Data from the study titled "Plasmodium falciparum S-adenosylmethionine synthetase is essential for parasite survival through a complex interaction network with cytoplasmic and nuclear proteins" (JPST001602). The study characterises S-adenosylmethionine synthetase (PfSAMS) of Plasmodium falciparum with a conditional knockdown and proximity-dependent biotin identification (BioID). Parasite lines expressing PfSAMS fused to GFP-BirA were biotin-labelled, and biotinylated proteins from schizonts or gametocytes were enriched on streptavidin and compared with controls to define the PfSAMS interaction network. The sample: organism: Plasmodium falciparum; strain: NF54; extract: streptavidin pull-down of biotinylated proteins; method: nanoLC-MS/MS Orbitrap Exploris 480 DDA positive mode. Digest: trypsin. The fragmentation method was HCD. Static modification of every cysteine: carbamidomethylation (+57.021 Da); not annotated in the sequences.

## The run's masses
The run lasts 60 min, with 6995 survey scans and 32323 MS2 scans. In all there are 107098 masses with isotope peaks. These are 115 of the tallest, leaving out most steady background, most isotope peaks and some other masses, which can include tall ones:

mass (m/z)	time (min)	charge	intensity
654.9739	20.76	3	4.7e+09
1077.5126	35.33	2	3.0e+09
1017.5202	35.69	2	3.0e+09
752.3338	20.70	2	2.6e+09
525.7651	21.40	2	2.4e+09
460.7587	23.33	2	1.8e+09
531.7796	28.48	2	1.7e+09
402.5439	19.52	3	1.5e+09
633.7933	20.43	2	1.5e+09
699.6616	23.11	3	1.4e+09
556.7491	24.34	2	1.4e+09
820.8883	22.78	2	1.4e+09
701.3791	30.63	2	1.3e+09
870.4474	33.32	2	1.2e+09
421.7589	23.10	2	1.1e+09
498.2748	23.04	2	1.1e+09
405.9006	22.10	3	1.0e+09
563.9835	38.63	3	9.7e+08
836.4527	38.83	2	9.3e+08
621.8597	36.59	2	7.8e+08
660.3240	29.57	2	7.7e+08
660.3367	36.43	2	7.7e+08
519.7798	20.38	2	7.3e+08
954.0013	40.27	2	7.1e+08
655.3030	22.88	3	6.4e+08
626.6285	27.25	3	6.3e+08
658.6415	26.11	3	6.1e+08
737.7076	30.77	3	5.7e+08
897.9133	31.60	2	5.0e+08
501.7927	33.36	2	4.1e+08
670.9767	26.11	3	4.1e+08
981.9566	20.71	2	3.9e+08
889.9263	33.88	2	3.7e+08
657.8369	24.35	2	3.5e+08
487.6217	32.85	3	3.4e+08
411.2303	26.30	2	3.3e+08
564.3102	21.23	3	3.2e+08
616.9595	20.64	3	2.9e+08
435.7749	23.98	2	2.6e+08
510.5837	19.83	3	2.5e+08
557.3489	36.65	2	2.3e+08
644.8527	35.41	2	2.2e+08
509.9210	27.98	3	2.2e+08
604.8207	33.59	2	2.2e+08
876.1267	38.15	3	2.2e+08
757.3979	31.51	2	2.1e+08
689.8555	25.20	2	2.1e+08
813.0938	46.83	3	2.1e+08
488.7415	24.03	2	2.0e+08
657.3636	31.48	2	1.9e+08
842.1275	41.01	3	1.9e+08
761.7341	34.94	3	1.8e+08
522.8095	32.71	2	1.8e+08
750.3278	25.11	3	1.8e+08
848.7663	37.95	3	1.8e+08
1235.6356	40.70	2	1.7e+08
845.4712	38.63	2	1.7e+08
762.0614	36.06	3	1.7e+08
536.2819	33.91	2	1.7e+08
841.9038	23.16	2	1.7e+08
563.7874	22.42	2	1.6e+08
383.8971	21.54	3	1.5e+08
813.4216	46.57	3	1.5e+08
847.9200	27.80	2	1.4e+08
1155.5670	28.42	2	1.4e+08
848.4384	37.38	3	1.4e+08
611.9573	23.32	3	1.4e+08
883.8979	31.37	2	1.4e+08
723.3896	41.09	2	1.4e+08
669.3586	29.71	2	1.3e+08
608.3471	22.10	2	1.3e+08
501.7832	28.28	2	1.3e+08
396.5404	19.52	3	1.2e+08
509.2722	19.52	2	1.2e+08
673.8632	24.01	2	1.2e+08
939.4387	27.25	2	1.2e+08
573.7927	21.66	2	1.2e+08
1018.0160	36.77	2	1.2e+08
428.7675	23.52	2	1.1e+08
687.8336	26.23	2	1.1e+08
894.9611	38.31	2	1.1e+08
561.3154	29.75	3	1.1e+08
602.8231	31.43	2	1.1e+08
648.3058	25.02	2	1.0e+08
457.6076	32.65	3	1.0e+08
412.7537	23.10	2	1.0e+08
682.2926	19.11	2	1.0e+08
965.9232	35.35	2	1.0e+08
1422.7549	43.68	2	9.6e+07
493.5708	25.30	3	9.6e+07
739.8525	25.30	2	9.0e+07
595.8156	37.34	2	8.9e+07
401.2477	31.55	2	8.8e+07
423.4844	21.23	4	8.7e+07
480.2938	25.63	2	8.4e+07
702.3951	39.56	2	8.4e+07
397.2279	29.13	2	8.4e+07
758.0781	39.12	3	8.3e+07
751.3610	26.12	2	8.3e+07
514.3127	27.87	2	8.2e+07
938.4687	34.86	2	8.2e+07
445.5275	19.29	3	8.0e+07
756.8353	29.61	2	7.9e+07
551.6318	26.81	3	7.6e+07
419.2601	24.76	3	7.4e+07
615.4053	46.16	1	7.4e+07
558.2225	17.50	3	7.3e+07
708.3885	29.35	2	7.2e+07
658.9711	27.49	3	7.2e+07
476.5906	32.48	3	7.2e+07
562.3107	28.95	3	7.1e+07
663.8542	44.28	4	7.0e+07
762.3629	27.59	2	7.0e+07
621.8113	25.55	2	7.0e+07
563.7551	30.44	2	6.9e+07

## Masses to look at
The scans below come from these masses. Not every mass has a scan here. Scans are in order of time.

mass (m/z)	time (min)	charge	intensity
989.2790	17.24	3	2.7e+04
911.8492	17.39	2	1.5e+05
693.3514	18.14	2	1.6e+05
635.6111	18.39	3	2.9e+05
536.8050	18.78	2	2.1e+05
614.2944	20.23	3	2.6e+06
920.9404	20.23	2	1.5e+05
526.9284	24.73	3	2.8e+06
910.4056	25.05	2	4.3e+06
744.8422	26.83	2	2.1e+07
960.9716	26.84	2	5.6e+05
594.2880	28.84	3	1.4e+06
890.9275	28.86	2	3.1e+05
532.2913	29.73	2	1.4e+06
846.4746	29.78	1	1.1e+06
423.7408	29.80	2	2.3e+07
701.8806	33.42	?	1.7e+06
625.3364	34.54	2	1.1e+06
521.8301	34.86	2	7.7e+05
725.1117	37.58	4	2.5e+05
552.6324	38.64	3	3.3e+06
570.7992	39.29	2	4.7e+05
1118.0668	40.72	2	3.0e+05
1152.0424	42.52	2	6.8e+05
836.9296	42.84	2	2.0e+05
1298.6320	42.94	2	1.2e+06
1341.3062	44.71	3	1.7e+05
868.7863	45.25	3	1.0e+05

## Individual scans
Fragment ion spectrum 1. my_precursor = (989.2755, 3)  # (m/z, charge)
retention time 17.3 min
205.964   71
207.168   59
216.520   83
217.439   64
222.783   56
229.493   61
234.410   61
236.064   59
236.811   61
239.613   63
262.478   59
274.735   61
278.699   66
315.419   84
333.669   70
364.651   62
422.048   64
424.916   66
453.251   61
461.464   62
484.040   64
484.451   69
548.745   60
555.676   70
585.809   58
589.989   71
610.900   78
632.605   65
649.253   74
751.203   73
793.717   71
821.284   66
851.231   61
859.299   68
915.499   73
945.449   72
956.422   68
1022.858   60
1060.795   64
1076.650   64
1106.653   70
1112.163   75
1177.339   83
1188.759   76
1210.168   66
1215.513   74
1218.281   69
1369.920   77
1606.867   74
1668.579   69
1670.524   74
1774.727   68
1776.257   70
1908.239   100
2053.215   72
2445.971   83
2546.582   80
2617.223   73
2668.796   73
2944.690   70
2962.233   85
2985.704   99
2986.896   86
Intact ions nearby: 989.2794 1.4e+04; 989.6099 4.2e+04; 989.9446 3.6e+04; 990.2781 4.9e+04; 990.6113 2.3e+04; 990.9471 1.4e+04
Peptide: not identified

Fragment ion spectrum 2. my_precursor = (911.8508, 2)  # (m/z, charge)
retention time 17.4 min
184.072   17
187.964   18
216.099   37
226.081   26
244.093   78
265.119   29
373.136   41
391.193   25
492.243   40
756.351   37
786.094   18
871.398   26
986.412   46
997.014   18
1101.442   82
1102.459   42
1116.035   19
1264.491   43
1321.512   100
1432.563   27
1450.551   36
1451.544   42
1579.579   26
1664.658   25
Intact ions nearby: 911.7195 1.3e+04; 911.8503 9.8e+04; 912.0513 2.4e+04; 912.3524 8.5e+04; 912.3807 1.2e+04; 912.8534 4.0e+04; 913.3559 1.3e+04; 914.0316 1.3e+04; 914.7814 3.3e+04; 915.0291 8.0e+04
Peptide: NEEEGYDDDTYTSER
Match probability: 0.99
Peak labels:
184.072   17 <?>
187.964   18 <?>
216.099   37 <a2>
226.081   26 <b2-H2O>
244.093   78 <b2>
265.119   29 <TY internal>
373.136   41 <b3>
391.193   25 <y3>
492.243   40 <y4>
756.351   37 <y6>
786.094   18 <?>
871.398   26 <?>
986.412   46 <y8>
997.014   18 <?>
1101.442   82 <y9>
1102.459   42 <?>
1116.035   19 <?>
1264.491   43 <y10>
1321.512   100 <y11>
1432.563   27 <y12-H2O>
1450.551   36 <y12>
1451.544   42 <y12 isotope>
1579.579   26 <y13>
1664.658   25 <?>

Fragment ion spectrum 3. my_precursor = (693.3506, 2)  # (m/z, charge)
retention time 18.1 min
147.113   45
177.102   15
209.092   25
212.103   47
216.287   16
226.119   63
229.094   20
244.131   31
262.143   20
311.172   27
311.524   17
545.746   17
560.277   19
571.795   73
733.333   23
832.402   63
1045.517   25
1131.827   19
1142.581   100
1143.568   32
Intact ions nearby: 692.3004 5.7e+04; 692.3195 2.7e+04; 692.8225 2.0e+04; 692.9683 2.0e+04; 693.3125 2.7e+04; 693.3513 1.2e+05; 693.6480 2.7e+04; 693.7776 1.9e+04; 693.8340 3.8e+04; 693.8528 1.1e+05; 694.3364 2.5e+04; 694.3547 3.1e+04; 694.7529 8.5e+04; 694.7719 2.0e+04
Peptide: DKPNVVENVEDK
Match probability: 0.99
Peak labels:
147.113   45 <y1>
177.102   15 <?>
209.092   25 <?>
212.103   47 <PN internal>
216.287   16 <?>
226.119   63 <b2-H2O>
229.094   20 <?>
244.131   31 <b2>
262.143   20 <y2>
311.172   27 <PNV internal>
311.524   17 <?>
545.746   17 <?>
560.277   19 <?>
571.795   73 <y10++>
733.333   23 <y6>
832.402   63 <y7>
1045.517   25 <y9>
1131.827   19 <?>
1142.581   100 <y10>
1143.568   32 <?>

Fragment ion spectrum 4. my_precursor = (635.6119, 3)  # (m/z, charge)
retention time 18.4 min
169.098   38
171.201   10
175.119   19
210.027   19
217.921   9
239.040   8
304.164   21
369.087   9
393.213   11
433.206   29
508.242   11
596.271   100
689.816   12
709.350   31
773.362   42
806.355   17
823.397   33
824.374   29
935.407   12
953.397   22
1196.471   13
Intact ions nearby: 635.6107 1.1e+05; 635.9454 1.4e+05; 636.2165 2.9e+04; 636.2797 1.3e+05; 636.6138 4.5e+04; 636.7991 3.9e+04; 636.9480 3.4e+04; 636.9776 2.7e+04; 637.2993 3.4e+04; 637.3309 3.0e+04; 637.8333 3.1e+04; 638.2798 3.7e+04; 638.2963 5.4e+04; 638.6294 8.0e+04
Peptide: KYTDDSNEENIYEER
Match probability: 0.99
Peak labels:
169.098   38 <?>
171.201   10 <?>
175.119   19 <y1>
210.027   19 <?>
217.921   9 <?>
239.040   8 <?>
304.164   21 <y2>
369.087   9 <?>
393.213   11 <b3>
433.206   29 <y3>
508.242   11 <b4>
596.271   100 <y4>
689.816   12 <?>
709.350   31 <y5>
773.362   42 <?>
806.355   17 <?>
823.397   33 <y6>
824.374   29 <?>
935.407   12 <y7-NH3>
953.397   22 <b8>
1196.471   13 <b10>

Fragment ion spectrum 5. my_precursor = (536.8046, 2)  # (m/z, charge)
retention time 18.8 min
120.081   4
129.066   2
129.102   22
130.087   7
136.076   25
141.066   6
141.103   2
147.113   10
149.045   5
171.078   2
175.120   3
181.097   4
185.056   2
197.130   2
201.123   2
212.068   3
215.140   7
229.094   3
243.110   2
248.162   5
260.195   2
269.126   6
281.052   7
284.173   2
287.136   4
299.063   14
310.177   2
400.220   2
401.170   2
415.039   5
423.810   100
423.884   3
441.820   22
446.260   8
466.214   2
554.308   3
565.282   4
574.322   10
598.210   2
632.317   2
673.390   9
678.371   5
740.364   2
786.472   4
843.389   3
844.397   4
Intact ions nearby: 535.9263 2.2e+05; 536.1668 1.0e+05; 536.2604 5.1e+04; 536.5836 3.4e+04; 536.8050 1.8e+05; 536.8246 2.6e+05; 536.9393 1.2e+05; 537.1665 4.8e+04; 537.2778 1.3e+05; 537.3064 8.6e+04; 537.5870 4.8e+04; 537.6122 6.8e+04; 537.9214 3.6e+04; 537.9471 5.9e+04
Peptide: GTQIVGAPTTK
Match probability: 0.99
Peak labels:
120.081   4 <?>
129.066   2 <?>
129.102   22 <y1-H2O>
130.087   7 <y1-NH3>
136.076   25 <?>
141.066   6 <b2-H2O>
141.103   2 <?>
147.113   10 <y1>
149.045   5 <?>
171.078   2 <?>
175.120   3 <?>
181.097   4 <?>
185.056   2 <?>
197.130   2 <?>
201.123   2 <?>
212.068   3 <?>
215.140   7 <?>
229.094   3 <?>
243.110   2 <?>
248.162   5 <y2>
260.195   2 <?>
269.126   6 <b3-H2O>
281.052   7 <?>
284.173   2 <?>
287.136   4 <b3>
299.063   14 <?>
310.177   2 <?>
400.220   2 <b4>
401.170   2 <?>
415.039   5 <?>
423.810   100 <?>
423.884   3 <?>
441.820   22 <?>
446.260   8 <y4>
466.214   2 <?>
554.308   3 <?>
565.282   4 <?>
574.322   10 <y6>
598.210   2 <?>
632.317   2 <?>
673.390   9 <y7>
678.371   5 <?>
740.364   2 <?>
786.472   4 <y8>
843.389   3 <?>
844.397   4 <?>

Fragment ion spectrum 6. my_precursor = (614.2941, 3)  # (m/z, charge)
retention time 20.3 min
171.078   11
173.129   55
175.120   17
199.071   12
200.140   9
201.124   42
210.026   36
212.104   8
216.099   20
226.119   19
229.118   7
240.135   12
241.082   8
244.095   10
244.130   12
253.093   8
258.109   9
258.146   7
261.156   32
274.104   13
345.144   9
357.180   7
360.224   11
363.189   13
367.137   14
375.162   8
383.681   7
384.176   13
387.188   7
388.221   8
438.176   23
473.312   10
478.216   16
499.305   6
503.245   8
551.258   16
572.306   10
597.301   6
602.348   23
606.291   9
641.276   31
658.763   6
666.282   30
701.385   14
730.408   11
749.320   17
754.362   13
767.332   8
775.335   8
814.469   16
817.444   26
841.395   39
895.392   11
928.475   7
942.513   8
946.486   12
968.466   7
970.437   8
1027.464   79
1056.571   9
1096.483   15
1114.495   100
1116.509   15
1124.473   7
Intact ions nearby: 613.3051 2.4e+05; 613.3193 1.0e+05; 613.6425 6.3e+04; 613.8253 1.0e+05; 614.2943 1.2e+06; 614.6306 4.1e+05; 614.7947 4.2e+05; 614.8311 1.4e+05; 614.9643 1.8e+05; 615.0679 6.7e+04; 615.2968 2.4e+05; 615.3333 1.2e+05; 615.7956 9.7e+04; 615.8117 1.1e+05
Peptide: DNHALDTQESQELVNK
Match probability: 0.99
Peak labels:
171.078   11 <?>
173.129   55 <?>
175.120   17 <?>
199.071   12 <?>
200.140   9 <?>
201.124   42 <?>
210.026   36 <?>
212.104   8 <?>
216.099   20 <?>
226.119   19 <?>
229.118   7 <?>
240.135   12 <?>
241.082   8 <?>
244.095   10 <?>
244.130   12 <y2-NH3>
253.093   8 <?>
258.109   9 <?>
258.146   7 <?>
261.156   32 <y2>
274.104   13 <?>
345.144   9 <DTQ internal>
357.180   7 <?>
360.224   11 <y3>
363.189   13 <?>
367.137   14 <b3>
375.162   8 <b7-H2O++>
383.681   7 <?>
384.176   13 <?>
387.188   7 <?>
388.221   8 <?>
438.176   23 <b4>
473.312   10 <y4>
478.216   16 <?>
499.305   6 <?>
503.245   8 <?>
551.258   16 <b5>
572.306   10 <?>
597.301   6 <?>
602.348   23 <y5>
606.291   9 <?>
641.276   31 <?>
658.763   6 <?>
666.282   30 <b6>
701.385   14 <?>
730.408   11 <y6>
749.320   17 <b7-H2O>
754.362   13 <?>
767.332   8 <b7>
775.335   8 <?>
814.469   16 <?>
817.444   26 <y7>
841.395   39 <?>
895.392   11 <b8>
928.475   7 <y8-H2O>
942.513   8 <?>
946.486   12 <y8>
968.466   7 <?>
970.437   8 <?>
1027.464   79 <?>
1056.571   9 <?>
1096.483   15 <?>
1114.495   100 <?>
1116.509   15 <?>
1124.473   7 <?>

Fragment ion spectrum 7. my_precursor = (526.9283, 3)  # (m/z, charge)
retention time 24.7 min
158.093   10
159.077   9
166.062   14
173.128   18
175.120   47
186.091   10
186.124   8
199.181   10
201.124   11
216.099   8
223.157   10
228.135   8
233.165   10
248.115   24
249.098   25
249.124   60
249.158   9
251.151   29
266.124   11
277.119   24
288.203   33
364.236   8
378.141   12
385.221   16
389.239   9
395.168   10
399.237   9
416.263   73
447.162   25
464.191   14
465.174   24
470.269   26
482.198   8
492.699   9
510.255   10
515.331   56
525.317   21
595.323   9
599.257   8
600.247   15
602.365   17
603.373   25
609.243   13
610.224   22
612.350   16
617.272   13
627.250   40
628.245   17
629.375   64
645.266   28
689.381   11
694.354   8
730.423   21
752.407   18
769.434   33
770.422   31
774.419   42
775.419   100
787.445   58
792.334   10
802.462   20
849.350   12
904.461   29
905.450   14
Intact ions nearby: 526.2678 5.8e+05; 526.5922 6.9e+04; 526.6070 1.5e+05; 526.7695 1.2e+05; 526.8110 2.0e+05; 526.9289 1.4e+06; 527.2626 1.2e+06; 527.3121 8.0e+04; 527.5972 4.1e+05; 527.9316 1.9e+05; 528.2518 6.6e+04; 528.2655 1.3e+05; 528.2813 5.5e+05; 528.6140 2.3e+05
Peptide: QHESYFGTNVQLR
Match probability: 0.99
Peak labels:
158.093   10 <y1-NH3>
159.077   9 <GT internal>
166.062   14 <?>
173.128   18 <?>
175.120   47 <y1>
186.091   10 <?>
186.124   8 <?>
199.181   10 <?>
201.124   11 <?>
216.099   8 <TN internal>
223.157   10 <?>
228.135   8 <VQ internal>
233.165   10 <?>
248.115   24 <b2-H2O>
249.098   25 <b2-NH3>
249.124   60 <?>
249.158   9 <?>
251.151   29 <?>
266.124   11 <b2>
277.119   24 <?>
288.203   33 <y2>
364.236   8 <?>
378.141   12 <b3-NH3>
385.221   16 <y7-H2O++>
389.239   9 <?>
395.168   10 <b3>
399.237   9 <y3-NH3>
416.263   73 <y3>
447.162   25 <?>
464.191   14 <b4-H2O>
465.174   24 <b4-NH3>
470.269   26 <?>
482.198   8 <b4>
492.699   9 <?>
510.255   10 <?>
515.331   56 <y4>
525.317   21 <?>
595.323   9 <?>
599.257   8 <?>
600.247   15 <?>
602.365   17 <?>
603.373   25 <?>
609.243   13 <?>
610.224   22 <?>
612.350   16 <y5-NH3>
617.272   13 <a5>
627.250   40 <b5-H2O>
628.245   17 <?>
629.375   64 <y5>
645.266   28 <b5>
689.381   11 <?>
694.354   8 <?>
730.423   21 <y6>
752.407   18 <?>
769.434   33 <y7-H2O>
770.422   31 <y7-NH3>
774.419   42 <?>
775.419   100 <?>
787.445   58 <y7>
792.334   10 <b6>
802.462   20 <?>
849.350   12 <b7>
904.461   29 <?>
905.450   14 <?>

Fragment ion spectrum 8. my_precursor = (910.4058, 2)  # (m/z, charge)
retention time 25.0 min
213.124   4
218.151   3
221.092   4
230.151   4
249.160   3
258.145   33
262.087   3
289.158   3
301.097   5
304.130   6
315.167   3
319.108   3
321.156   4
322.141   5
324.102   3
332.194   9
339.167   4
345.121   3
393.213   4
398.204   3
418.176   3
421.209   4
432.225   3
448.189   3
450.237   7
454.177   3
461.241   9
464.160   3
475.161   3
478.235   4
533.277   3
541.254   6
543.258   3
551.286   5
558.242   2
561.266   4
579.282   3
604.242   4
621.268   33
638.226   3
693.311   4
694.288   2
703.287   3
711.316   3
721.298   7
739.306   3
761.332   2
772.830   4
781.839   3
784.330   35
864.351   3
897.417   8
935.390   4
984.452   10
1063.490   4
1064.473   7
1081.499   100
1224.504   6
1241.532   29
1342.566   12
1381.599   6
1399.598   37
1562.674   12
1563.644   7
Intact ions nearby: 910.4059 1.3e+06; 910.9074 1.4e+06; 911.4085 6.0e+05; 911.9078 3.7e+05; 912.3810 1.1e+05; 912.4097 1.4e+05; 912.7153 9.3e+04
Peptide: SGIYGTCPSIYCENAK
Match probability: 0.99
Peak labels:
213.124   4 <?>
218.151   3 <y2>
221.092   4 <YG internal>
230.151   4 <a3>
249.160   3 <?>
258.145   33 <b3>
262.087   3 <TC internal>
289.158   3 <?>
301.097   5 <GTC-H2O internal>
304.130   6 <YGT-H2O internal>
315.167   3 <y3-NH3>
319.108   3 <GTC internal>
321.156   4 <?>
322.141   5 <YGT internal>
324.102   3 <YC internal>
332.194   9 <y3>
339.167   4 <?>
345.121   3 <CPS internal>
393.213   4 <a4>
398.204   3 <?>
418.176   3 <?>
421.209   4 <b4>
432.225   3 <?>
448.189   3 <?>
450.237   7 <a5>
454.177   3 <?>
461.241   9 <y4>
464.160   3 <?>
475.161   3 <CENA internal>
478.235   4 <b5>
533.277   3 <?>
541.254   6 <y9++>
543.258   3 <?>
551.286   5 <a6>
558.242   2 <?>
561.266   4 <b6-H2O>
579.282   3 <b6>
604.242   4 <y5-NH3>
621.268   33 <y5>
638.226   3 <?>
693.311   4 <?>
694.288   2 <?>
703.287   3 <?>
711.316   3 <a7>
721.298   7 <b7-H2O>
739.306   3 <b7>
761.332   2 <?>
772.830   4 <y13-H2O++>
781.839   3 <y13++>
784.330   35 <y6>
864.351   3 <?>
897.417   8 <y7>
935.390   4 <?>
984.452   10 <y8>
1063.490   4 <y9-H2O>
1064.473   7 <y9-NH3>
1081.499   100 <y9>
1224.504   6 <y10-NH3>
1241.532   29 <y10>
1342.566   12 <y11>
1381.599   6 <y12-H2O>
1399.598   37 <y12>
1562.674   12 <y13>
1563.644   7 <?>

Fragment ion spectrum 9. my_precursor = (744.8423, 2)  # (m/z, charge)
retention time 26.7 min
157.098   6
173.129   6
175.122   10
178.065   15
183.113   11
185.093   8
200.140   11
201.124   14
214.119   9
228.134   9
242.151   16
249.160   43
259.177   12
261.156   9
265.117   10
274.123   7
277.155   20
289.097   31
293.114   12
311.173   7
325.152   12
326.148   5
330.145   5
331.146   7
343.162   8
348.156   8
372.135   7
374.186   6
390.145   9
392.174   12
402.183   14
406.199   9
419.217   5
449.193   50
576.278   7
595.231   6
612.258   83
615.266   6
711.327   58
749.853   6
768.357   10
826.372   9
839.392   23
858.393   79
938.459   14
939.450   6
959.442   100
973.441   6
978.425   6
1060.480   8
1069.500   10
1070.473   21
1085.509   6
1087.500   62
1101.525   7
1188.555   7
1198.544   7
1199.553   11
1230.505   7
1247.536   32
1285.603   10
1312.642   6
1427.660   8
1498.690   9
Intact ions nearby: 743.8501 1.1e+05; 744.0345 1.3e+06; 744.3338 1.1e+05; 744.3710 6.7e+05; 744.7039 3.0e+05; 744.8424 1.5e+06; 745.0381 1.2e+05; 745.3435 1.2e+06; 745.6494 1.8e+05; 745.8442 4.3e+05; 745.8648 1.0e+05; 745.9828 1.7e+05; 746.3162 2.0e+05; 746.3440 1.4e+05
Peptide: ISNNSFSYWENK
Match probability: 0.90
Peak labels:
157.098   6 <?>
173.129   6 <a2>
175.122   10 <?>
178.065   15 <?>
183.113   11 <b2-H2O>
185.093   8 <?>
200.140   11 <?>
201.124   14 <b2>
214.119   9 <?>
228.134   9 <?>
242.151   16 <?>
249.160   43 <?>
259.177   12 <?>
261.156   9 <y2>
265.117   10 <?>
274.123   7 <?>
277.155   20 <?>
289.097   31 <?>
293.114   12 <?>
311.173   7 <?>
325.152   12 <?>
326.148   5 <?>
330.145   5 <?>
331.146   7 <?>
343.162   8 <?>
348.156   8 <?>
372.135   7 <?>
374.186   6 <?>
390.145   9 <?>
392.174   12 <?>
402.183   14 <?>
406.199   9 <?>
419.217   5 <?>
449.193   50 <?>
576.278   7 <y4>
595.231   6 <?>
612.258   83 <?>
615.266   6 <?>
711.327   58 <?>
749.853   6 <?>
768.357   10 <?>
826.372   9 <y6>
839.392   23 <?>
858.393   79 <?>
938.459   14 <?>
939.450   6 <?>
959.442   100 <?>
973.441   6 <y7>
978.425   6 <?>
1060.480   8 <y8>
1069.500   10 <?>
1070.473   21 <?>
1085.509   6 <?>
1087.500   62 <?>
1101.525   7 <?>
1188.555   7 <?>
1198.544   7 <?>
1199.553   11 <?>
1230.505   7 <?>
1247.536   32 <?>
1285.603   10 <?>
1312.642   6 <?>
1427.660   8 <?>
1498.690   9 <?>

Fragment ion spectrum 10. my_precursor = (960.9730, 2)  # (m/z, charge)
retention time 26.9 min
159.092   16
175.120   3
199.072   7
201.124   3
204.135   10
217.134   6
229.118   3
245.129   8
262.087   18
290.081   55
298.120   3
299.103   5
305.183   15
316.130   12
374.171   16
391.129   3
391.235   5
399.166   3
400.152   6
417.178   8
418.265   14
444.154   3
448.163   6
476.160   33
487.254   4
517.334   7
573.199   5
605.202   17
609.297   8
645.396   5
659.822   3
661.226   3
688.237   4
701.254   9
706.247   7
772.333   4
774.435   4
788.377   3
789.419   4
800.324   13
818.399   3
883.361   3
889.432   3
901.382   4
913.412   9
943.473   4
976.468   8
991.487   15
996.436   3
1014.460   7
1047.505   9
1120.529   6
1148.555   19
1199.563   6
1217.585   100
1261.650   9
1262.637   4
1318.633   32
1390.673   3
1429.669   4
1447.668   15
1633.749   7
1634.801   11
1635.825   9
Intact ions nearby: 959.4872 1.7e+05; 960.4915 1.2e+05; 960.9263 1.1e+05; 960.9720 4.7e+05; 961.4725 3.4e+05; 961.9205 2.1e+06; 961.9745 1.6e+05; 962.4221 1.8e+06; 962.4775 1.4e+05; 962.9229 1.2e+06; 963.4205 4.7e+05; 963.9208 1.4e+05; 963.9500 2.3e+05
Peptide: SAQPFEITASTNNEGNLK
Match probability: 0.90
Peak labels:
159.092   16 <?>
175.120   3 <?>
199.072   7 <?>
201.124   3 <?>
204.135   10 <?>
217.134   6 <?>
229.118   3 <?>
245.129   8 <?>
262.087   18 <?>
290.081   55 <?>
298.120   3 <?>
299.103   5 <?>
305.183   15 <?>
316.130   12 <?>
374.171   16 <?>
391.129   3 <?>
391.235   5 <?>
399.166   3 <?>
400.152   6 <?>
417.178   8 <?>
418.265   14 <?>
444.154   3 <?>
448.163   6 <?>
476.160   33 <?>
487.254   4 <?>
517.334   7 <?>
573.199   5 <?>
605.202   17 <?>
609.297   8 <?>
645.396   5 <?>
659.822   3 <?>
661.226   3 <?>
688.237   4 <?>
701.254   9 <?>
706.247   7 <?>
772.333   4 <?>
774.435   4 <?>
788.377   3 <y7>
789.419   4 <?>
800.324   13 <?>
818.399   3 <?>
883.361   3 <?>
889.432   3 <y8>
901.382   4 <?>
913.412   9 <?>
943.473   4 <?>
976.468   8 <y9>
991.487   15 <?>
996.436   3 <?>
1014.460   7 <?>
1047.505   9 <y10>
1120.529   6 <?>
1148.555   19 <y11>
1199.563   6 <?>
1217.585   100 <?>
1261.650   9 <y12>
1262.637   4 <?>
1318.633   32 <?>
1390.673   3 <y13>
1429.669   4 <?>
1447.668   15 <?>
1633.749   7 <?>
1634.801   11 <y15>
1635.825   9 <?>

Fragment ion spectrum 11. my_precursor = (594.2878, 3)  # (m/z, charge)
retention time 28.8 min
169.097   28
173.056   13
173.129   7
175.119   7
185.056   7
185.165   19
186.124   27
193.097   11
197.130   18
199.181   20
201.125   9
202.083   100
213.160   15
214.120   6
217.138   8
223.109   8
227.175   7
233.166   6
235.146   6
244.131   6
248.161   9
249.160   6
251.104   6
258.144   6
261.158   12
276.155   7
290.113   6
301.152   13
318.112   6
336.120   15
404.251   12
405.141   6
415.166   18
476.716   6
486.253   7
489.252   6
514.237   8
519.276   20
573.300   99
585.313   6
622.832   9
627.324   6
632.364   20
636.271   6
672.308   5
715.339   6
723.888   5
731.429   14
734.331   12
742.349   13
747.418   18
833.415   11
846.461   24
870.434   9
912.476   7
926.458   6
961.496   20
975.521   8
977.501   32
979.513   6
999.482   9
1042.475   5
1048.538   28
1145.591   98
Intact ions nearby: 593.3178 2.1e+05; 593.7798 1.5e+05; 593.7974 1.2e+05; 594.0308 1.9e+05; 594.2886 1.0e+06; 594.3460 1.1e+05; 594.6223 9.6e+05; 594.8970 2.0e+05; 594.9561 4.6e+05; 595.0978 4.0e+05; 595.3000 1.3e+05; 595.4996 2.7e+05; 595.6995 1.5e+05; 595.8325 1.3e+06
Peptide: DGYSNVPAMDVLDKEK
Match probability: 0.99
Peak labels:
169.097   28 <PA internal>
173.056   13 <b2>
173.129   7 <?>
175.119   7 <?>
185.056   7 <?>
185.165   19 <VL-CO internal>
186.124   27 <NV-CO internal>
193.097   11 <?>
197.130   18 <VP internal>
199.181   20 <?>
201.125   9 <?>
202.083   100 <SN internal>
213.160   15 <VL internal>
214.120   6 <NV internal>
217.138   8 <?>
223.109   8 <YS-CO internal>
227.175   7 <?>
233.166   6 <?>
235.146   6 <?>
244.131   6 <DK internal>
248.161   9 <?>
249.160   6 <?>
251.104   6 <YS internal>
258.144   6 <y2-H2O>
261.158   12 <?>
276.155   7 <y2>
290.113   6 <?>
301.152   13 <SNV internal>
318.112   6 <b3-H2O>
336.120   15 <b3>
404.251   12 <y3>
405.141   6 <b4-H2O>
415.166   18 <PAMD internal>
476.716   6 <?>
486.253   7 <?>
489.252   6 <y8++>
514.237   8 <PAMDV internal>
519.276   20 <y4>
573.300   99 <y10++>
585.313   6 <?>
622.832   9 <y11++>
627.324   6 <?>
632.364   20 <y5>
636.271   6 <b6>
672.308   5 <?>
715.339   6 <?>
723.888   5 <?>
731.429   14 <y6>
734.331   12 <?>
742.349   13 <?>
747.418   18 <?>
833.415   11 <y15++>
846.461   24 <y7>
870.434   9 <?>
912.476   7 <?>
926.458   6 <?>
961.496   20 <?>
975.521   8 <?>
977.501   32 <y8>
979.513   6 <?>
999.482   9 <?>
1042.475   5 <?>
1048.538   28 <y9>
1145.591   98 <y10>

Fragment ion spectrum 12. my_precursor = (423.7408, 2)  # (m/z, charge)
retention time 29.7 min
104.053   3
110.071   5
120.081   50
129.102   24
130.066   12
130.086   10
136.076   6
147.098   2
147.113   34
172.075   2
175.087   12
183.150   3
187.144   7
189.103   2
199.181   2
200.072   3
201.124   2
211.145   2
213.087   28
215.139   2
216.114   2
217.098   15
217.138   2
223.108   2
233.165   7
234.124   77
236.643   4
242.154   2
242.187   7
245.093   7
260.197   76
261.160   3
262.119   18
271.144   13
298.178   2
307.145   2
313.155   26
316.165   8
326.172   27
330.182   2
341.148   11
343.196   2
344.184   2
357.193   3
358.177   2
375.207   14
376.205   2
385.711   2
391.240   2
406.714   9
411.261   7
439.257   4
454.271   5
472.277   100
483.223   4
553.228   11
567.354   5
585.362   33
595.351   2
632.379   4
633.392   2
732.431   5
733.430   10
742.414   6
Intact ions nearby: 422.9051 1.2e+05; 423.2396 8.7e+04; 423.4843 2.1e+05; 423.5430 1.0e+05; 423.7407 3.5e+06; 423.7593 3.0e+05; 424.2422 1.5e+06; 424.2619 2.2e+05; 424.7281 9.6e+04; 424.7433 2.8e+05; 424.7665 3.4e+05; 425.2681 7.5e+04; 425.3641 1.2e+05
Peptide: NFLPDIK
Match probability: 0.99
Peak labels:
104.053   3 <?>
110.071   5 <?>
120.081   50 <imm. F>
129.102   24 <y1-H2O>
130.066   12 <?>
130.086   10 <y1-NH3>
136.076   6 <?>
147.098   2 <?>
147.113   34 <y1>
172.075   2 <?>
175.087   12 <?>
183.150   3 <LP-CO internal>
187.144   7 <?>
189.103   2 <?>
199.181   2 <?>
200.072   3 <?>
201.124   2 <?>
211.145   2 <LP internal>
213.087   28 <PD internal>
215.139   2 <?>
216.114   2 <?>
217.098   15 <?>
217.138   2 <?>
223.108   2 <?>
233.165   7 <FL-CO internal>
234.124   77 <a2>
236.643   4 <y4++>
242.154   2 <?>
242.187   7 <y2-H2O>
245.093   7 <b2-NH3>
260.197   76 <y2>
261.160   3 <FL internal>
262.119   18 <b2>
271.144   13 <?>
298.178   2 <?>
307.145   2 <?>
313.155   26 <?>
316.165   8 <?>
326.172   27 <LPD internal>
330.182   2 <?>
341.148   11 <?>
343.196   2 <?>
344.184   2 <?>
357.193   3 <b3-H2O>
358.177   2 <b3-NH3>
375.207   14 <b3>
376.205   2 <?>
385.711   2 <?>
391.240   2 <?>
406.714   9 <?>
411.261   7 <?>
439.257   4 <LPDI internal>
454.271   5 <y4-H2O>
472.277   100 <y4>
483.223   4 <?>
553.228   11 <?>
567.354   5 <y5-H2O>
585.362   33 <y5>
595.351   2 <?>
632.379   4 <?>
633.392   2 <?>
732.431   5 <y6>
733.430   10 <?>
742.414   6 <?>

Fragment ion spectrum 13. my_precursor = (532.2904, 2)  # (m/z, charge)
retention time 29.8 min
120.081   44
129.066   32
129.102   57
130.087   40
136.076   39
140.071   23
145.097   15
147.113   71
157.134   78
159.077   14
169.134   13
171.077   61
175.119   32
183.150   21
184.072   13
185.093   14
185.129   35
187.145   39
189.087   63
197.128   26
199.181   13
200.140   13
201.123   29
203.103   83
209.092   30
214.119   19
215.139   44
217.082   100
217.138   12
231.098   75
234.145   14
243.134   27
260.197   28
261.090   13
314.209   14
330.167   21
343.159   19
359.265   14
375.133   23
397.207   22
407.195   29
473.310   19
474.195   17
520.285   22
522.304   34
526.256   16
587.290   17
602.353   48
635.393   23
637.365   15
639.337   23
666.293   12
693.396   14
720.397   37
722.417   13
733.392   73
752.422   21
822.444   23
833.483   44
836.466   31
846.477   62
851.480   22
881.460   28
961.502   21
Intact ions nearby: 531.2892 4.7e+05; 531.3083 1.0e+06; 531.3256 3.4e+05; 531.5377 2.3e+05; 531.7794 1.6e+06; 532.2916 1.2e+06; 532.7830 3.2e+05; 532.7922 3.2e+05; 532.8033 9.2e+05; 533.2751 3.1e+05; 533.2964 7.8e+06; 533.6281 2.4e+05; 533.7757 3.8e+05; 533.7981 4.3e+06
Peptide: TELSIIMEK
Match probability: 0.99
Peak labels:
120.081   44 <?>
129.066   32 <?>
129.102   57 <y1-H2O>
130.087   40 <y1-NH3>
136.076   39 <?>
140.071   23 <?>
145.097   15 <?>
147.113   71 <y1>
157.134   78 <?>
159.077   14 <?>
169.134   13 <?>
171.077   61 <?>
175.119   32 <?>
183.150   21 <?>
184.072   13 <?>
185.093   14 <?>
185.129   35 <?>
187.145   39 <?>
189.087   63 <?>
197.128   26 <?>
199.181   13 <?>
200.140   13 <?>
201.123   29 <?>
203.103   83 <a2>
209.092   30 <?>
214.119   19 <?>
215.139   44 <?>
217.082   100 <?>
217.138   12 <?>
231.098   75 <b2>
234.145   14 <?>
243.134   27 <?>
260.197   28 <?>
261.090   13 <?>
314.209   14 <?>
330.167   21 <?>
343.159   19 <?>
359.265   14 <?>
375.133   23 <?>
397.207   22 <?>
407.195   29 <y3>
473.310   19 <?>
474.195   17 <?>
520.285   22 <y4>
522.304   34 <?>
526.256   16 <?>
587.290   17 <?>
602.353   48 <?>
635.393   23 <?>
637.365   15 <?>
639.337   23 <?>
666.293   12 <?>
693.396   14 <?>
720.397   37 <y6>
722.417   13 <?>
733.392   73 <?>
752.422   21 <?>
822.444   23 <?>
833.483   44 <y7>
836.466   31 <?>
846.477   62 <?>
851.480   22 <?>
881.460   28 <?>
961.502   21 <?>
Likely interfering peptide: TDLMENVIK, charge 2, m/z 531.78; its peaks: 217.082 [b2], 260.197 [y2], 330.167 [b3], 359.265 [y3], 473.310 [y4], 602.353 [y5], 733.392 [y6], 846.477 [y7], 961.502 [y8]

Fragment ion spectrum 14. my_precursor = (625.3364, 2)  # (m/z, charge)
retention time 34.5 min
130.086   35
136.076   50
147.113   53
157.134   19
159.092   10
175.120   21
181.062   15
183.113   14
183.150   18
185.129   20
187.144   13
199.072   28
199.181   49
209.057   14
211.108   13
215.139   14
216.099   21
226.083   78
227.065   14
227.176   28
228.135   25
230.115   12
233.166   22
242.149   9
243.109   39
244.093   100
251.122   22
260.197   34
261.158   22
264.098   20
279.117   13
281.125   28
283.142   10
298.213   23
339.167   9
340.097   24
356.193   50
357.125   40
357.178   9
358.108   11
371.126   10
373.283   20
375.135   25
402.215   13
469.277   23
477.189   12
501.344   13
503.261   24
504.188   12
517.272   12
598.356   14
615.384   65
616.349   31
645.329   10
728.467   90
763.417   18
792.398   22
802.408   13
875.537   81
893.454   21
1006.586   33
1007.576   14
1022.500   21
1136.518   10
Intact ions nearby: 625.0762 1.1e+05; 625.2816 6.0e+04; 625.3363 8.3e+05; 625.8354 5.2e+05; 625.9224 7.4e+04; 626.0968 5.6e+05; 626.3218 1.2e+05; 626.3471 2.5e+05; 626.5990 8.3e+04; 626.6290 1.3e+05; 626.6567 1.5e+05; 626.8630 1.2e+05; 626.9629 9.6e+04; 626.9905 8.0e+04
Peptide: ENMFINQIIK
Match probability: 0.99
Peak labels:
130.086   35 <y1-NH3>
136.076   50 <?>
147.113   53 <y1>
157.134   19 <?>
159.092   10 <?>
175.120   21 <?>
181.062   15 <?>
183.113   14 <?>
183.150   18 <?>
185.129   20 <?>
187.144   13 <?>
199.072   28 <?>
199.181   49 <II-CO internal>
209.057   14 <?>
211.108   13 <?>
215.139   14 <?>
216.099   21 <a2>
226.083   78 <b2-H2O>
227.065   14 <b2-NH3>
227.176   28 <II internal>
228.135   25 <IN internal>
230.115   12 <?>
233.166   22 <FI-CO internal>
242.149   9 <QI internal>
243.109   39 <NQ internal>
244.093   100 <b2>
251.122   22 <MF-CO internal>
260.197   34 <y2>
261.158   22 <FI internal>
264.098   20 <?>
279.117   13 <MF internal>
281.125   28 <?>
283.142   10 <?>
298.213   23 <?>
339.167   9 <?>
340.097   24 <?>
356.193   50 <INQ internal>
357.125   40 <b3-H2O>
357.178   9 <?>
358.108   11 <b3-NH3>
371.126   10 <?>
373.283   20 <y3>
375.135   25 <b3>
402.215   13 <?>
469.277   23 <INQI internal>
477.189   12 <?>
501.344   13 <y4>
503.261   24 <FINQ internal>
504.188   12 <b4-H2O>
517.272   12 <?>
598.356   14 <y5-NH3>
615.384   65 <y5>
616.349   31 <?>
645.329   10 <?>
728.467   90 <y6>
763.417   18 <?>
792.398   22 <?>
802.408   13 <?>
875.537   81 <y7>
893.454   21 <?>
1006.586   33 <y8>
1007.576   14 <?>
1022.500   21 <?>
1136.518   10 <?>

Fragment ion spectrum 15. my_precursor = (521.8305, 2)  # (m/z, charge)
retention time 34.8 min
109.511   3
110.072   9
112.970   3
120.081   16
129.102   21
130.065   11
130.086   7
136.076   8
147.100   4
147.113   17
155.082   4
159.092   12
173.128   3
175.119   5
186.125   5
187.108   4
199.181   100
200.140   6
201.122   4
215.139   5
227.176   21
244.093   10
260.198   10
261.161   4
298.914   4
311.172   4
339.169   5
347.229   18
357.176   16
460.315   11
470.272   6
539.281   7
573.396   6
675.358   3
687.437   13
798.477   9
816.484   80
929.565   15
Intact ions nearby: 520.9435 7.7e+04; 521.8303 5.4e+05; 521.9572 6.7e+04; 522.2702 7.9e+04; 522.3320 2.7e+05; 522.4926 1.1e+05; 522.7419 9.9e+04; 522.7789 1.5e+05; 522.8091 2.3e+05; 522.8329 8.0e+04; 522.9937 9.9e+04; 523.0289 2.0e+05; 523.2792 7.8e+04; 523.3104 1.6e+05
Peptide: LIENILSLK
Match probability: 0.99
Peak labels:
109.511   3 <?>
110.072   9 <?>
112.970   3 <?>
120.081   16 <?>
129.102   21 <y1-H2O>
130.065   11 <?>
130.086   7 <y1-NH3>
136.076   8 <?>
147.100   4 <?>
147.113   17 <y1>
155.082   4 <?>
159.092   12 <?>
173.128   3 <LS-CO internal>
175.119   5 <?>
186.125   5 <?>
187.108   4 <?>
199.181   100 <a2>
200.140   6 <?>
201.122   4 <LS internal>
215.139   5 <?>
227.176   21 <b2>
244.093   10 <EN internal>
260.198   10 <y2>
261.161   4 <?>
298.914   4 <?>
311.172   4 <?>
339.169   5 <IEN-H2O internal>
347.229   18 <y3>
357.176   16 <IEN internal>
460.315   11 <y4>
470.272   6 <?>
539.281   7 <?>
573.396   6 <y5>
675.358   3 <?>
687.437   13 <y6>
798.477   9 <y7-H2O>
816.484   80 <y7>
929.565   15 <y8>

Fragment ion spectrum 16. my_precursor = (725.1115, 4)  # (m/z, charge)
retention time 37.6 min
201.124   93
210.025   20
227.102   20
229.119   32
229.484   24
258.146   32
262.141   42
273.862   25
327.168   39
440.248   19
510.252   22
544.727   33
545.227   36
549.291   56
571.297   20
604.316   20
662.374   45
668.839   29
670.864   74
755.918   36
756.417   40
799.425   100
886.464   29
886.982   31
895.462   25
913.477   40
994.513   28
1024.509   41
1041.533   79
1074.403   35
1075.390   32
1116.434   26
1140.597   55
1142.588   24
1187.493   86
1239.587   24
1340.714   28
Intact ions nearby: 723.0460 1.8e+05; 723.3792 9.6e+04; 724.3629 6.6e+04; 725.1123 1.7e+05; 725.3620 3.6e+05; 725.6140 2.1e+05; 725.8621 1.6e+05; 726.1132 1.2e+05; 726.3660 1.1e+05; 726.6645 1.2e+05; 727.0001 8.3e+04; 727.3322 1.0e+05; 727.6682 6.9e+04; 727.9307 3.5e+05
Peptide: IDYYHTCYALSGLSLVQNHLSSLDK
Match probability: 0.99
Peak labels:
201.124   93 <a2>
210.025   20 <?>
227.102   20 <?>
229.119   32 <b2>
229.484   24 <?>
258.146   32 <LSG internal>
262.141   42 <y2>
273.862   25 <?>
327.168   39 <?>
440.248   19 <?>
510.252   22 <?>
544.727   33 <?>
545.227   36 <?>
549.291   56 <y5>
571.297   20 <?>
604.316   20 <?>
662.374   45 <y6>
668.839   29 <?>
670.864   74 <y12++>
755.918   36 <y14++>
756.417   40 <y14++ isotope>
799.425   100 <y7>
886.464   29 <?>
886.982   31 <?>
895.462   25 <y8-H2O>
913.477   40 <y8>
994.513   28 <?>
1024.509   41 <y9-NH3>
1041.533   79 <y9>
1074.403   35 <?>
1075.390   32 <?>
1116.434   26 <b8>
1140.597   55 <y10>
1142.588   24 <?>
1187.493   86 <b9>
1239.587   24 <?>
1340.714   28 <y12>

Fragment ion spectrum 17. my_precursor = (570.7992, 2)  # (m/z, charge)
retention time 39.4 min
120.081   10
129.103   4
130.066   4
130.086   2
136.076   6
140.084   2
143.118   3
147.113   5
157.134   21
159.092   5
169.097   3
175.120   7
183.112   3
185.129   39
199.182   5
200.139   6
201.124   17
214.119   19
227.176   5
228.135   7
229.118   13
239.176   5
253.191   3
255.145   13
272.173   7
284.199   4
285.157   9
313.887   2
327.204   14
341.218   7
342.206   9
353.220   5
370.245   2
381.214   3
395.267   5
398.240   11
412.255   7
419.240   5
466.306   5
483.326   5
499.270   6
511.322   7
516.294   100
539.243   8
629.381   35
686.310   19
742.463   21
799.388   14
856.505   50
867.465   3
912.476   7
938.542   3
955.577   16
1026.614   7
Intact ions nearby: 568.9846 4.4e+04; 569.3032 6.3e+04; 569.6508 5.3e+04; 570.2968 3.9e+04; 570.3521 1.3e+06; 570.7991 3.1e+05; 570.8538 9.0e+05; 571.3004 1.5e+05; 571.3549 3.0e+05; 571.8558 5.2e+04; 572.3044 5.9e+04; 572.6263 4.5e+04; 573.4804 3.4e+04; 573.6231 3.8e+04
Peptide: DIILFGCFR
Match probability: 0.99
Peak labels:
120.081   10 <imm. F>
129.103   4 <?>
130.066   4 <?>
130.086   2 <?>
136.076   6 <?>
140.084   2 <?>
143.118   3 <?>
147.113   5 <?>
157.134   21 <?>
159.092   5 <?>
169.097   3 <?>
175.120   7 <y1>
183.112   3 <?>
185.129   39 <?>
199.182   5 <?>
200.139   6 <?>
201.124   17 <a2>
214.119   19 <?>
227.176   5 <?>
228.135   7 <?>
229.118   13 <b2>
239.176   5 <?>
253.191   3 <?>
255.145   13 <?>
272.173   7 <?>
284.199   4 <?>
285.157   9 <?>
313.887   2 <?>
327.204   14 <?>
341.218   7 <?>
342.206   9 <b3>
353.220   5 <?>
370.245   2 <?>
381.214   3 <?>
395.267   5 <?>
398.240   11 <?>
412.255   7 <?>
419.240   5 <?>
466.306   5 <?>
483.326   5 <?>
499.270   6 <?>
511.322   7 <?>
516.294   100 <?>
539.243   8 <y4>
629.381   35 <?>
686.310   19 <y5>
742.463   21 <?>
799.388   14 <y6>
856.505   50 <?>
867.465   3 <?>
912.476   7 <y7>
938.542   3 <?>
955.577   16 <?>
1026.614   7 <?>
Likely interfering peptide: LAVNLIPFPR, charge 2, m/z 570.35; its peaks: 185.129 [b2], 272.173 [y2], 284.199 [b3], 398.240 [b4], 419.240 [y3], 511.322 [b5], 516.294 [y4], 629.381 [y5], 742.463 [y6], 856.505 [y7], 955.577 [y8], 1026.614 [y9]

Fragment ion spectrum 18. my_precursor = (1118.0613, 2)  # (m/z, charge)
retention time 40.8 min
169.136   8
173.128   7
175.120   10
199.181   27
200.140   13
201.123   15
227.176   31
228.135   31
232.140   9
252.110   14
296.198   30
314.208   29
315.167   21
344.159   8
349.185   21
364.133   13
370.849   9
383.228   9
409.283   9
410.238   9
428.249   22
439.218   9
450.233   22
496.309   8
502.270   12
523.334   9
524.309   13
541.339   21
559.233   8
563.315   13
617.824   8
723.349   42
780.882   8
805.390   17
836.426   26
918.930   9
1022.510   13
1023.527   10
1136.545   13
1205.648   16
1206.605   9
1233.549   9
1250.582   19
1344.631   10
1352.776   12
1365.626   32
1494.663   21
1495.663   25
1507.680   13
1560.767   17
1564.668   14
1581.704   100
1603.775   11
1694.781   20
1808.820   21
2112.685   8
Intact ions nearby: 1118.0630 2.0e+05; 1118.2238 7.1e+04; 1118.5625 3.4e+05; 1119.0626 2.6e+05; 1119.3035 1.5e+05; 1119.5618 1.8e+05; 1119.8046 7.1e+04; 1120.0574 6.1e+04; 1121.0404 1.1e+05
Peptide: ILSLNISEDNNWLCLTSSR
Match probability: 0.99
Peak labels:
169.136   8 <?>
173.128   7 <LS-CO internal>
175.120   10 <y1>
199.181   27 <a2>
200.140   13 <LN-CO internal>
201.123   15 <LS internal>
227.176   31 <b2>
228.135   31 <LN internal>
232.140   9 <?>
252.110   14 <?>
296.198   30 <b3-H2O>
314.208   29 <b3>
315.167   21 <SLN internal>
344.159   8 <?>
349.185   21 <y3>
364.133   13 <?>
370.849   9 <?>
383.228   9 <?>
409.283   9 <b4-H2O>
410.238   9 <?>
428.249   22 <LSLN internal>
439.218   9 <?>
450.233   22 <y4>
496.309   8 <?>
502.270   12 <?>
523.334   9 <?>
524.309   13 <b5-NH3>
541.339   21 <b5>
559.233   8 <?>
563.315   13 <y5>
617.824   8 <?>
723.349   42 <y6>
780.882   8 <?>
805.390   17 <?>
836.426   26 <y7>
918.930   9 <?>
1022.510   13 <y8>
1023.527   10 <?>
1136.545   13 <y9>
1205.648   16 <?>
1206.605   9 <?>
1233.549   9 <?>
1250.582   19 <y10>
1344.631   10 <?>
1352.776   12 <?>
1365.626   32 <y11>
1494.663   21 <y12>
1495.663   25 <y12 isotope>
1507.680   13 <?>
1560.767   17 <?>
1564.668   14 <y13-NH3>
1581.704   100 <y13>
1603.775   11 <?>
1694.781   20 <y14>
1808.820   21 <y15>
2112.685   8 <?>

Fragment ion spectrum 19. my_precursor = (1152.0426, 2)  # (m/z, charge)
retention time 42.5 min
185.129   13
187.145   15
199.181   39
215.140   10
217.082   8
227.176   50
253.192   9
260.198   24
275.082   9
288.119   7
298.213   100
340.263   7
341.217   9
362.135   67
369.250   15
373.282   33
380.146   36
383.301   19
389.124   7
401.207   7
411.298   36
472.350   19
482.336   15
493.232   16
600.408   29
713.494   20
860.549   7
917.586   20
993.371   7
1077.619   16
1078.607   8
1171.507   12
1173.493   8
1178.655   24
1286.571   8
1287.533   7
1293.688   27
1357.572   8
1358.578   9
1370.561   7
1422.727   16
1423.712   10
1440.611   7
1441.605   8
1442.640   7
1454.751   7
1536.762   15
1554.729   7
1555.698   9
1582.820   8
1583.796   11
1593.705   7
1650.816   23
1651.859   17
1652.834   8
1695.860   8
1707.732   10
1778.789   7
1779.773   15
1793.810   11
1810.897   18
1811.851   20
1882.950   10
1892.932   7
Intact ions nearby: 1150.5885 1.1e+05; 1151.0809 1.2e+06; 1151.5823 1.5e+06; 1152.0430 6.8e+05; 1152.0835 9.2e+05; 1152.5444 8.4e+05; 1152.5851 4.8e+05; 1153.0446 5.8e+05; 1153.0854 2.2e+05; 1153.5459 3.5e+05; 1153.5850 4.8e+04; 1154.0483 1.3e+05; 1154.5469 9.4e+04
Peptide: DTYLCNNEDTCGFIQVLLK
Match probability: 0.99
Peak labels:
185.129   13 <?>
187.145   15 <?>
199.181   39 <?>
215.140   10 <?>
217.082   8 <b2>
227.176   50 <?>
253.192   9 <?>
260.198   24 <y2>
275.082   9 <?>
288.119   7 <?>
298.213   100 <?>
340.263   7 <?>
341.217   9 <IQV internal>
362.135   67 <b3-H2O>
369.250   15 <?>
373.282   33 <y3>
380.146   36 <b3>
383.301   19 <?>
389.124   7 <CNN internal>
401.207   7 <?>
411.298   36 <?>
472.350   19 <y4>
482.336   15 <?>
493.232   16 <b4>
600.408   29 <y5>
713.494   20 <y6>
860.549   7 <y7>
917.586   20 <y8>
993.371   7 <b8-NH3>
1077.619   16 <y9>
1078.607   8 <?>
1171.507   12 <?>
1173.493   8 <?>
1178.655   24 <y10>
1286.571   8 <?>
1287.533   7 <?>
1293.688   27 <y11>
1357.572   8 <?>
1358.578   9 <?>
1370.561   7 <?>
1422.727   16 <y12>
1423.712   10 <?>
1440.611   7 <?>
1441.605   8 <?>
1442.640   7 <?>
1454.751   7 <?>
1536.762   15 <y13>
1554.729   7 <?>
1555.698   9 <?>
1582.820   8 <?>
1583.796   11 <?>
1593.705   7 <?>
1650.816   23 <y14>
1651.859   17 <?>
1652.834   8 <?>
1695.860   8 <?>
1707.732   10 <?>
1778.789   7 <?>
1779.773   15 <?>
1793.810   11 <y15-NH3>
1810.897   18 <?>
1811.851   20 <?>
1882.950   10 <?>
1892.932   7 <?>

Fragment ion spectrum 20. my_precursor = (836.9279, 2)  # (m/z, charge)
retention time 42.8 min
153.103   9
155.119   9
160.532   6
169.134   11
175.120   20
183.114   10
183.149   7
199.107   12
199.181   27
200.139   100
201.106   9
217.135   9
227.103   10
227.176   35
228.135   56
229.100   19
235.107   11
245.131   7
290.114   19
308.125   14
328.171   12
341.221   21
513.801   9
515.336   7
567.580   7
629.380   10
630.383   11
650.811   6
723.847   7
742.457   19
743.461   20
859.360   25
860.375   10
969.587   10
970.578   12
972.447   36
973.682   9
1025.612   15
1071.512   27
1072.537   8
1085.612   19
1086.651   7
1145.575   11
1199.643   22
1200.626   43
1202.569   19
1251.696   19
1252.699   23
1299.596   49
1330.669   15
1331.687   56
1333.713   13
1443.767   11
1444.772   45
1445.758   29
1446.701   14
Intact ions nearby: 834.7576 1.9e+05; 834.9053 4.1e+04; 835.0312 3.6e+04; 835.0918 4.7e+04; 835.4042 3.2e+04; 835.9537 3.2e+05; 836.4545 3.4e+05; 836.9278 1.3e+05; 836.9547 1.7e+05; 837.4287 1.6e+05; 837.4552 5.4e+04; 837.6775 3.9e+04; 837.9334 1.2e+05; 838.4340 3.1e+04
Peptide: LLFPMVLYNDEYR
Match probability: 0.99
Peak labels:
153.103   9 <?>
155.119   9 <?>
160.532   6 <?>
169.134   11 <?>
175.120   20 <y1>
183.114   10 <?>
183.149   7 <?>
199.107   12 <?>
199.181   27 <a2>
200.139   100 <?>
201.106   9 <?>
217.135   9 <?>
227.103   10 <?>
227.176   35 <b2>
228.135   56 <?>
229.100   19 <?>
235.107   11 <?>
245.131   7 <?>
290.114   19 <?>
308.125   14 <?>
328.171   12 <PMV internal>
341.221   21 <?>
513.801   9 <?>
515.336   7 <?>
567.580   7 <?>
629.380   10 <?>
630.383   11 <?>
650.811   6 <?>
723.847   7 <y11++>
742.457   19 <?>
743.461   20 <?>
859.360   25 <y6>
860.375   10 <?>
969.587   10 <?>
970.578   12 <?>
972.447   36 <y7>
973.682   9 <?>
1025.612   15 <?>
1071.512   27 <y8>
1072.537   8 <?>
1085.612   19 <?>
1086.651   7 <?>
1145.575   11 <?>
1199.643   22 <?>
1200.626   43 <?>
1202.569   19 <y9>
1251.696   19 <?>
1252.699   23 <?>
1299.596   49 <y10>
1330.669   15 <?>
1331.687   56 <?>
1333.713   13 <?>
1443.767   11 <?>
1444.772   45 <?>
1445.758   29 <?>
1446.701   14 <y11>

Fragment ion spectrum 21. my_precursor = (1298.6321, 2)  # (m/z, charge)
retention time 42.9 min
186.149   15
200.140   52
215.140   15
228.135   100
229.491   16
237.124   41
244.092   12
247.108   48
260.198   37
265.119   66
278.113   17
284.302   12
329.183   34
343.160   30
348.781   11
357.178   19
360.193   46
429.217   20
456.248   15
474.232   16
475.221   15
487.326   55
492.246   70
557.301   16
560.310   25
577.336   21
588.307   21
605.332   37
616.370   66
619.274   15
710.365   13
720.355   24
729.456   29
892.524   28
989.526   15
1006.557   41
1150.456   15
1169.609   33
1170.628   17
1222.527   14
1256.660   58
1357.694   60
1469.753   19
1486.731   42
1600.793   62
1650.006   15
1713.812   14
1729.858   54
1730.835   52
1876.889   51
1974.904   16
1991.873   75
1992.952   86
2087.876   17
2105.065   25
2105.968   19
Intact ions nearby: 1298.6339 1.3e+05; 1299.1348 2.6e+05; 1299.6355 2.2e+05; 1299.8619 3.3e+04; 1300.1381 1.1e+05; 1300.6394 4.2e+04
Peptide: YTINIDFENETSYNYIENIIK
Match probability: 0.99
Peak labels:
186.149   15 <?>
200.140   52 <IN-CO internal>
215.140   15 <TI internal>
228.135   100 <IN internal>
229.491   16 <?>
237.124   41 <a2>
244.092   12 <EN internal>
247.108   48 <b2-H2O>
260.198   37 <y2>
265.119   66 <b2>
278.113   17 <YN internal>
284.302   12 <?>
329.183   34 <TIN internal>
343.160   30 <NID internal>
348.781   11 <?>
357.178   19 <IEN internal>
360.193   46 <b3-H2O>
429.217   20 <?>
456.248   15 <INID internal>
474.232   16 <b4-H2O>
475.221   15 <b4-NH3>
487.326   55 <y4>
492.246   70 <b4>
557.301   16 <?>
560.310   25 <?>
577.336   21 <a5>
588.307   21 <b5-NH3>
605.332   37 <b5>
616.370   66 <y5>
619.274   15 <?>
710.365   13 <?>
720.355   24 <b6>
729.456   29 <y6>
892.524   28 <y7>
989.526   15 <y8-NH3>
1006.557   41 <y8>
1150.456   15 <?>
1169.609   33 <y9>
1170.628   17 <?>
1222.527   14 <b10-NH3>
1256.660   58 <y10>
1357.694   60 <y11>
1469.753   19 <?>
1486.731   42 <y12>
1600.793   62 <y13>
1650.006   15 <?>
1713.812   14 <?>
1729.858   54 <y14>
1730.835   52 <?>
1876.889   51 <y15>
1974.904   16 <y16-NH3>
1991.873   75 <?>
1992.952   86 <?>
2087.876   17 <?>
2105.065   25 <?>
2105.968   19 <?>

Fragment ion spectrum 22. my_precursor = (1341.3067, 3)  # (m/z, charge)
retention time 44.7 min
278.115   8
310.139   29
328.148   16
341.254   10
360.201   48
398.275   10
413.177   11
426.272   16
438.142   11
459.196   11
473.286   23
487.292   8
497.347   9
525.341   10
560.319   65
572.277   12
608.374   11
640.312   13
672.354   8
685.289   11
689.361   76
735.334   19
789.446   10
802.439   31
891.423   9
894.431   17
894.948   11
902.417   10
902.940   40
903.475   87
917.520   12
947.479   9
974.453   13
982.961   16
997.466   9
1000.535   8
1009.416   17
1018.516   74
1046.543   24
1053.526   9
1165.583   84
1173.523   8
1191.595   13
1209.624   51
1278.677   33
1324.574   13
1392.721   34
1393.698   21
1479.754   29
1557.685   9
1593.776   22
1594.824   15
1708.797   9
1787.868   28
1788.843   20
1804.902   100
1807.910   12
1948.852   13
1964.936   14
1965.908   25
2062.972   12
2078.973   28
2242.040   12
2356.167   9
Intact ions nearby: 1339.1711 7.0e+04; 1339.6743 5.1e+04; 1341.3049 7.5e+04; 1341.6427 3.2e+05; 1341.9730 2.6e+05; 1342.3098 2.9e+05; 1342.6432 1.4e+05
Peptide: VLGVGVTYQEYPETMLYNCPNNSNLFDTIESLQGR
Match probability: 0.99
Peak labels:
278.115   8 <YN internal>
310.139   29 <?>
328.148   16 <?>
341.254   10 <?>
360.201   48 <y3>
398.275   10 <a5>
413.177   11 <PNNS internal>
426.272   16 <b5>
438.142   11 <?>
459.196   11 <PETM internal>
473.286   23 <y4>
487.292   8 <?>
497.347   9 <a6>
525.341   10 <b6>
560.319   65 <y5>
572.277   12 <PETML internal>
608.374   11 <b7-H2O>
640.312   13 <PNNSNL internal>
672.354   8 <?>
685.289   11 <?>
689.361   76 <y6>
735.334   19 <?>
789.446   10 <b8>
802.439   31 <y7>
891.423   9 <?>
894.431   17 <y16-NH3++>
894.948   11 <?>
902.417   10 <?>
902.940   40 <y16++>
903.475   87 <y8>
917.520   12 <b9>
947.479   9 <?>
974.453   13 <y17-NH3++>
982.961   16 <y17++>
997.466   9 <?>
1000.535   8 <?>
1009.416   17 <?>
1018.516   74 <y9>
1046.543   24 <b10>
1053.526   9 <?>
1165.583   84 <y10>
1173.523   8 <?>
1191.595   13 <b11-H2O>
1209.624   51 <b11>
1278.677   33 <y11>
1324.574   13 <?>
1392.721   34 <y12>
1393.698   21 <?>
1479.754   29 <y13>
1557.685   9 <?>
1593.776   22 <y14>
1594.824   15 <?>
1708.797   9 <?>
1787.868   28 <y16-NH3>
1788.843   20 <?>
1804.902   100 <y16>
1807.910   12 <?>
1948.852   13 <?>
1964.936   14 <y17>
1965.908   25 <?>
2062.972   12 <?>
2078.973   28 <y18>
2242.040   12 <y19>
2356.167   9 <?>

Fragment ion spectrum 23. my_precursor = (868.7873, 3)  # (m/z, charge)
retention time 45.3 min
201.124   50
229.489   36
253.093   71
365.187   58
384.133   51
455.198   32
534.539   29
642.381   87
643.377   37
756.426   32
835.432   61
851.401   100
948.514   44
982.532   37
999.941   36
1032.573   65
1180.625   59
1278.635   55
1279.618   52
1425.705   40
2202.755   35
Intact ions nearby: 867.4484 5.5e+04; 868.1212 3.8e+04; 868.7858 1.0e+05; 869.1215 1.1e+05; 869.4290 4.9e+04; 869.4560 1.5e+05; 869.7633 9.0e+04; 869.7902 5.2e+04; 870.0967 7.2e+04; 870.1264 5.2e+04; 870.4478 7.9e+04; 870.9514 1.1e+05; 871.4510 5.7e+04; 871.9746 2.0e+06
Peptide: DLEIHNLIDTNFFYINPGVIEK
Match probability: 0.90
Peak labels:
201.124   50 <a2>
229.489   36 <?>
253.093   71 <?>
365.187   58 <?>
384.133   51 <?>
455.198   32 <?>
534.539   29 <?>
642.381   87 <y6>
643.377   37 <?>
756.426   32 <y7>
835.432   61 <b7>
851.401   100 <?>
948.514   44 <b8>
982.532   37 <?>
999.941   36 <?>
1032.573   65 <y9>
1180.625   59 <?>
1278.635   55 <b11>
1279.618   52 <?>
1425.705   40 <b12>
2202.755   35 <?>

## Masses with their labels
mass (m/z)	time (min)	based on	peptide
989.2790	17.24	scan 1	unassigned
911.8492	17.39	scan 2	NEEEGYDDDTYTSER
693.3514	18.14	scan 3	DKPNVVENVEDK
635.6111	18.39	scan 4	KYTDDSNEENIYEER
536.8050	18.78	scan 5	GTQIVGAPTTK
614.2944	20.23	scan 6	DNHALDTQESQELVNK
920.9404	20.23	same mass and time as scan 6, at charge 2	DNHALDTQESQELVNK
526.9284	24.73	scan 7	QHESYFGTNVQLR
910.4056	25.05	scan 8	SGIYGTCPSIYCENAK
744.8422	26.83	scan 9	ISNNSFSYWENK
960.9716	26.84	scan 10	SAQPFEITASTNNEGNLK
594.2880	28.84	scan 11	DGYSNVPAMDVLDKEK
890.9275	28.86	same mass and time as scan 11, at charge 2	DGYSNVPAMDVLDKEK
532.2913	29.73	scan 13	TELSIIMEK
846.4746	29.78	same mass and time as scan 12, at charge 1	NFLPDIK
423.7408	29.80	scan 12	NFLPDIK
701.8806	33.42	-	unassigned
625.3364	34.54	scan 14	ENMFINQIIK
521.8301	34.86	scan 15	LIENILSLK
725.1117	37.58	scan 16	IDYYHTCYALSGLSLVQNHLSSLDK
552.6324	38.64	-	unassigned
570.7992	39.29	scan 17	DIILFGCFR
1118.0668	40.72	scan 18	ILSLNISEDNNWLCLTSSR
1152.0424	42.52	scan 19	DTYLCNNEDTCGFIQVLLK
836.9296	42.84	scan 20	LLFPMVLYNDEYR
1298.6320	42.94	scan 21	YTINIDFENETSYNYIENIIK
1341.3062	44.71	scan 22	VLGVGVTYQEYPETMLYNCPNNSNLFDTIESLQGR
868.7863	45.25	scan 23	DLEIHNLIDTNFFYINPGVIEK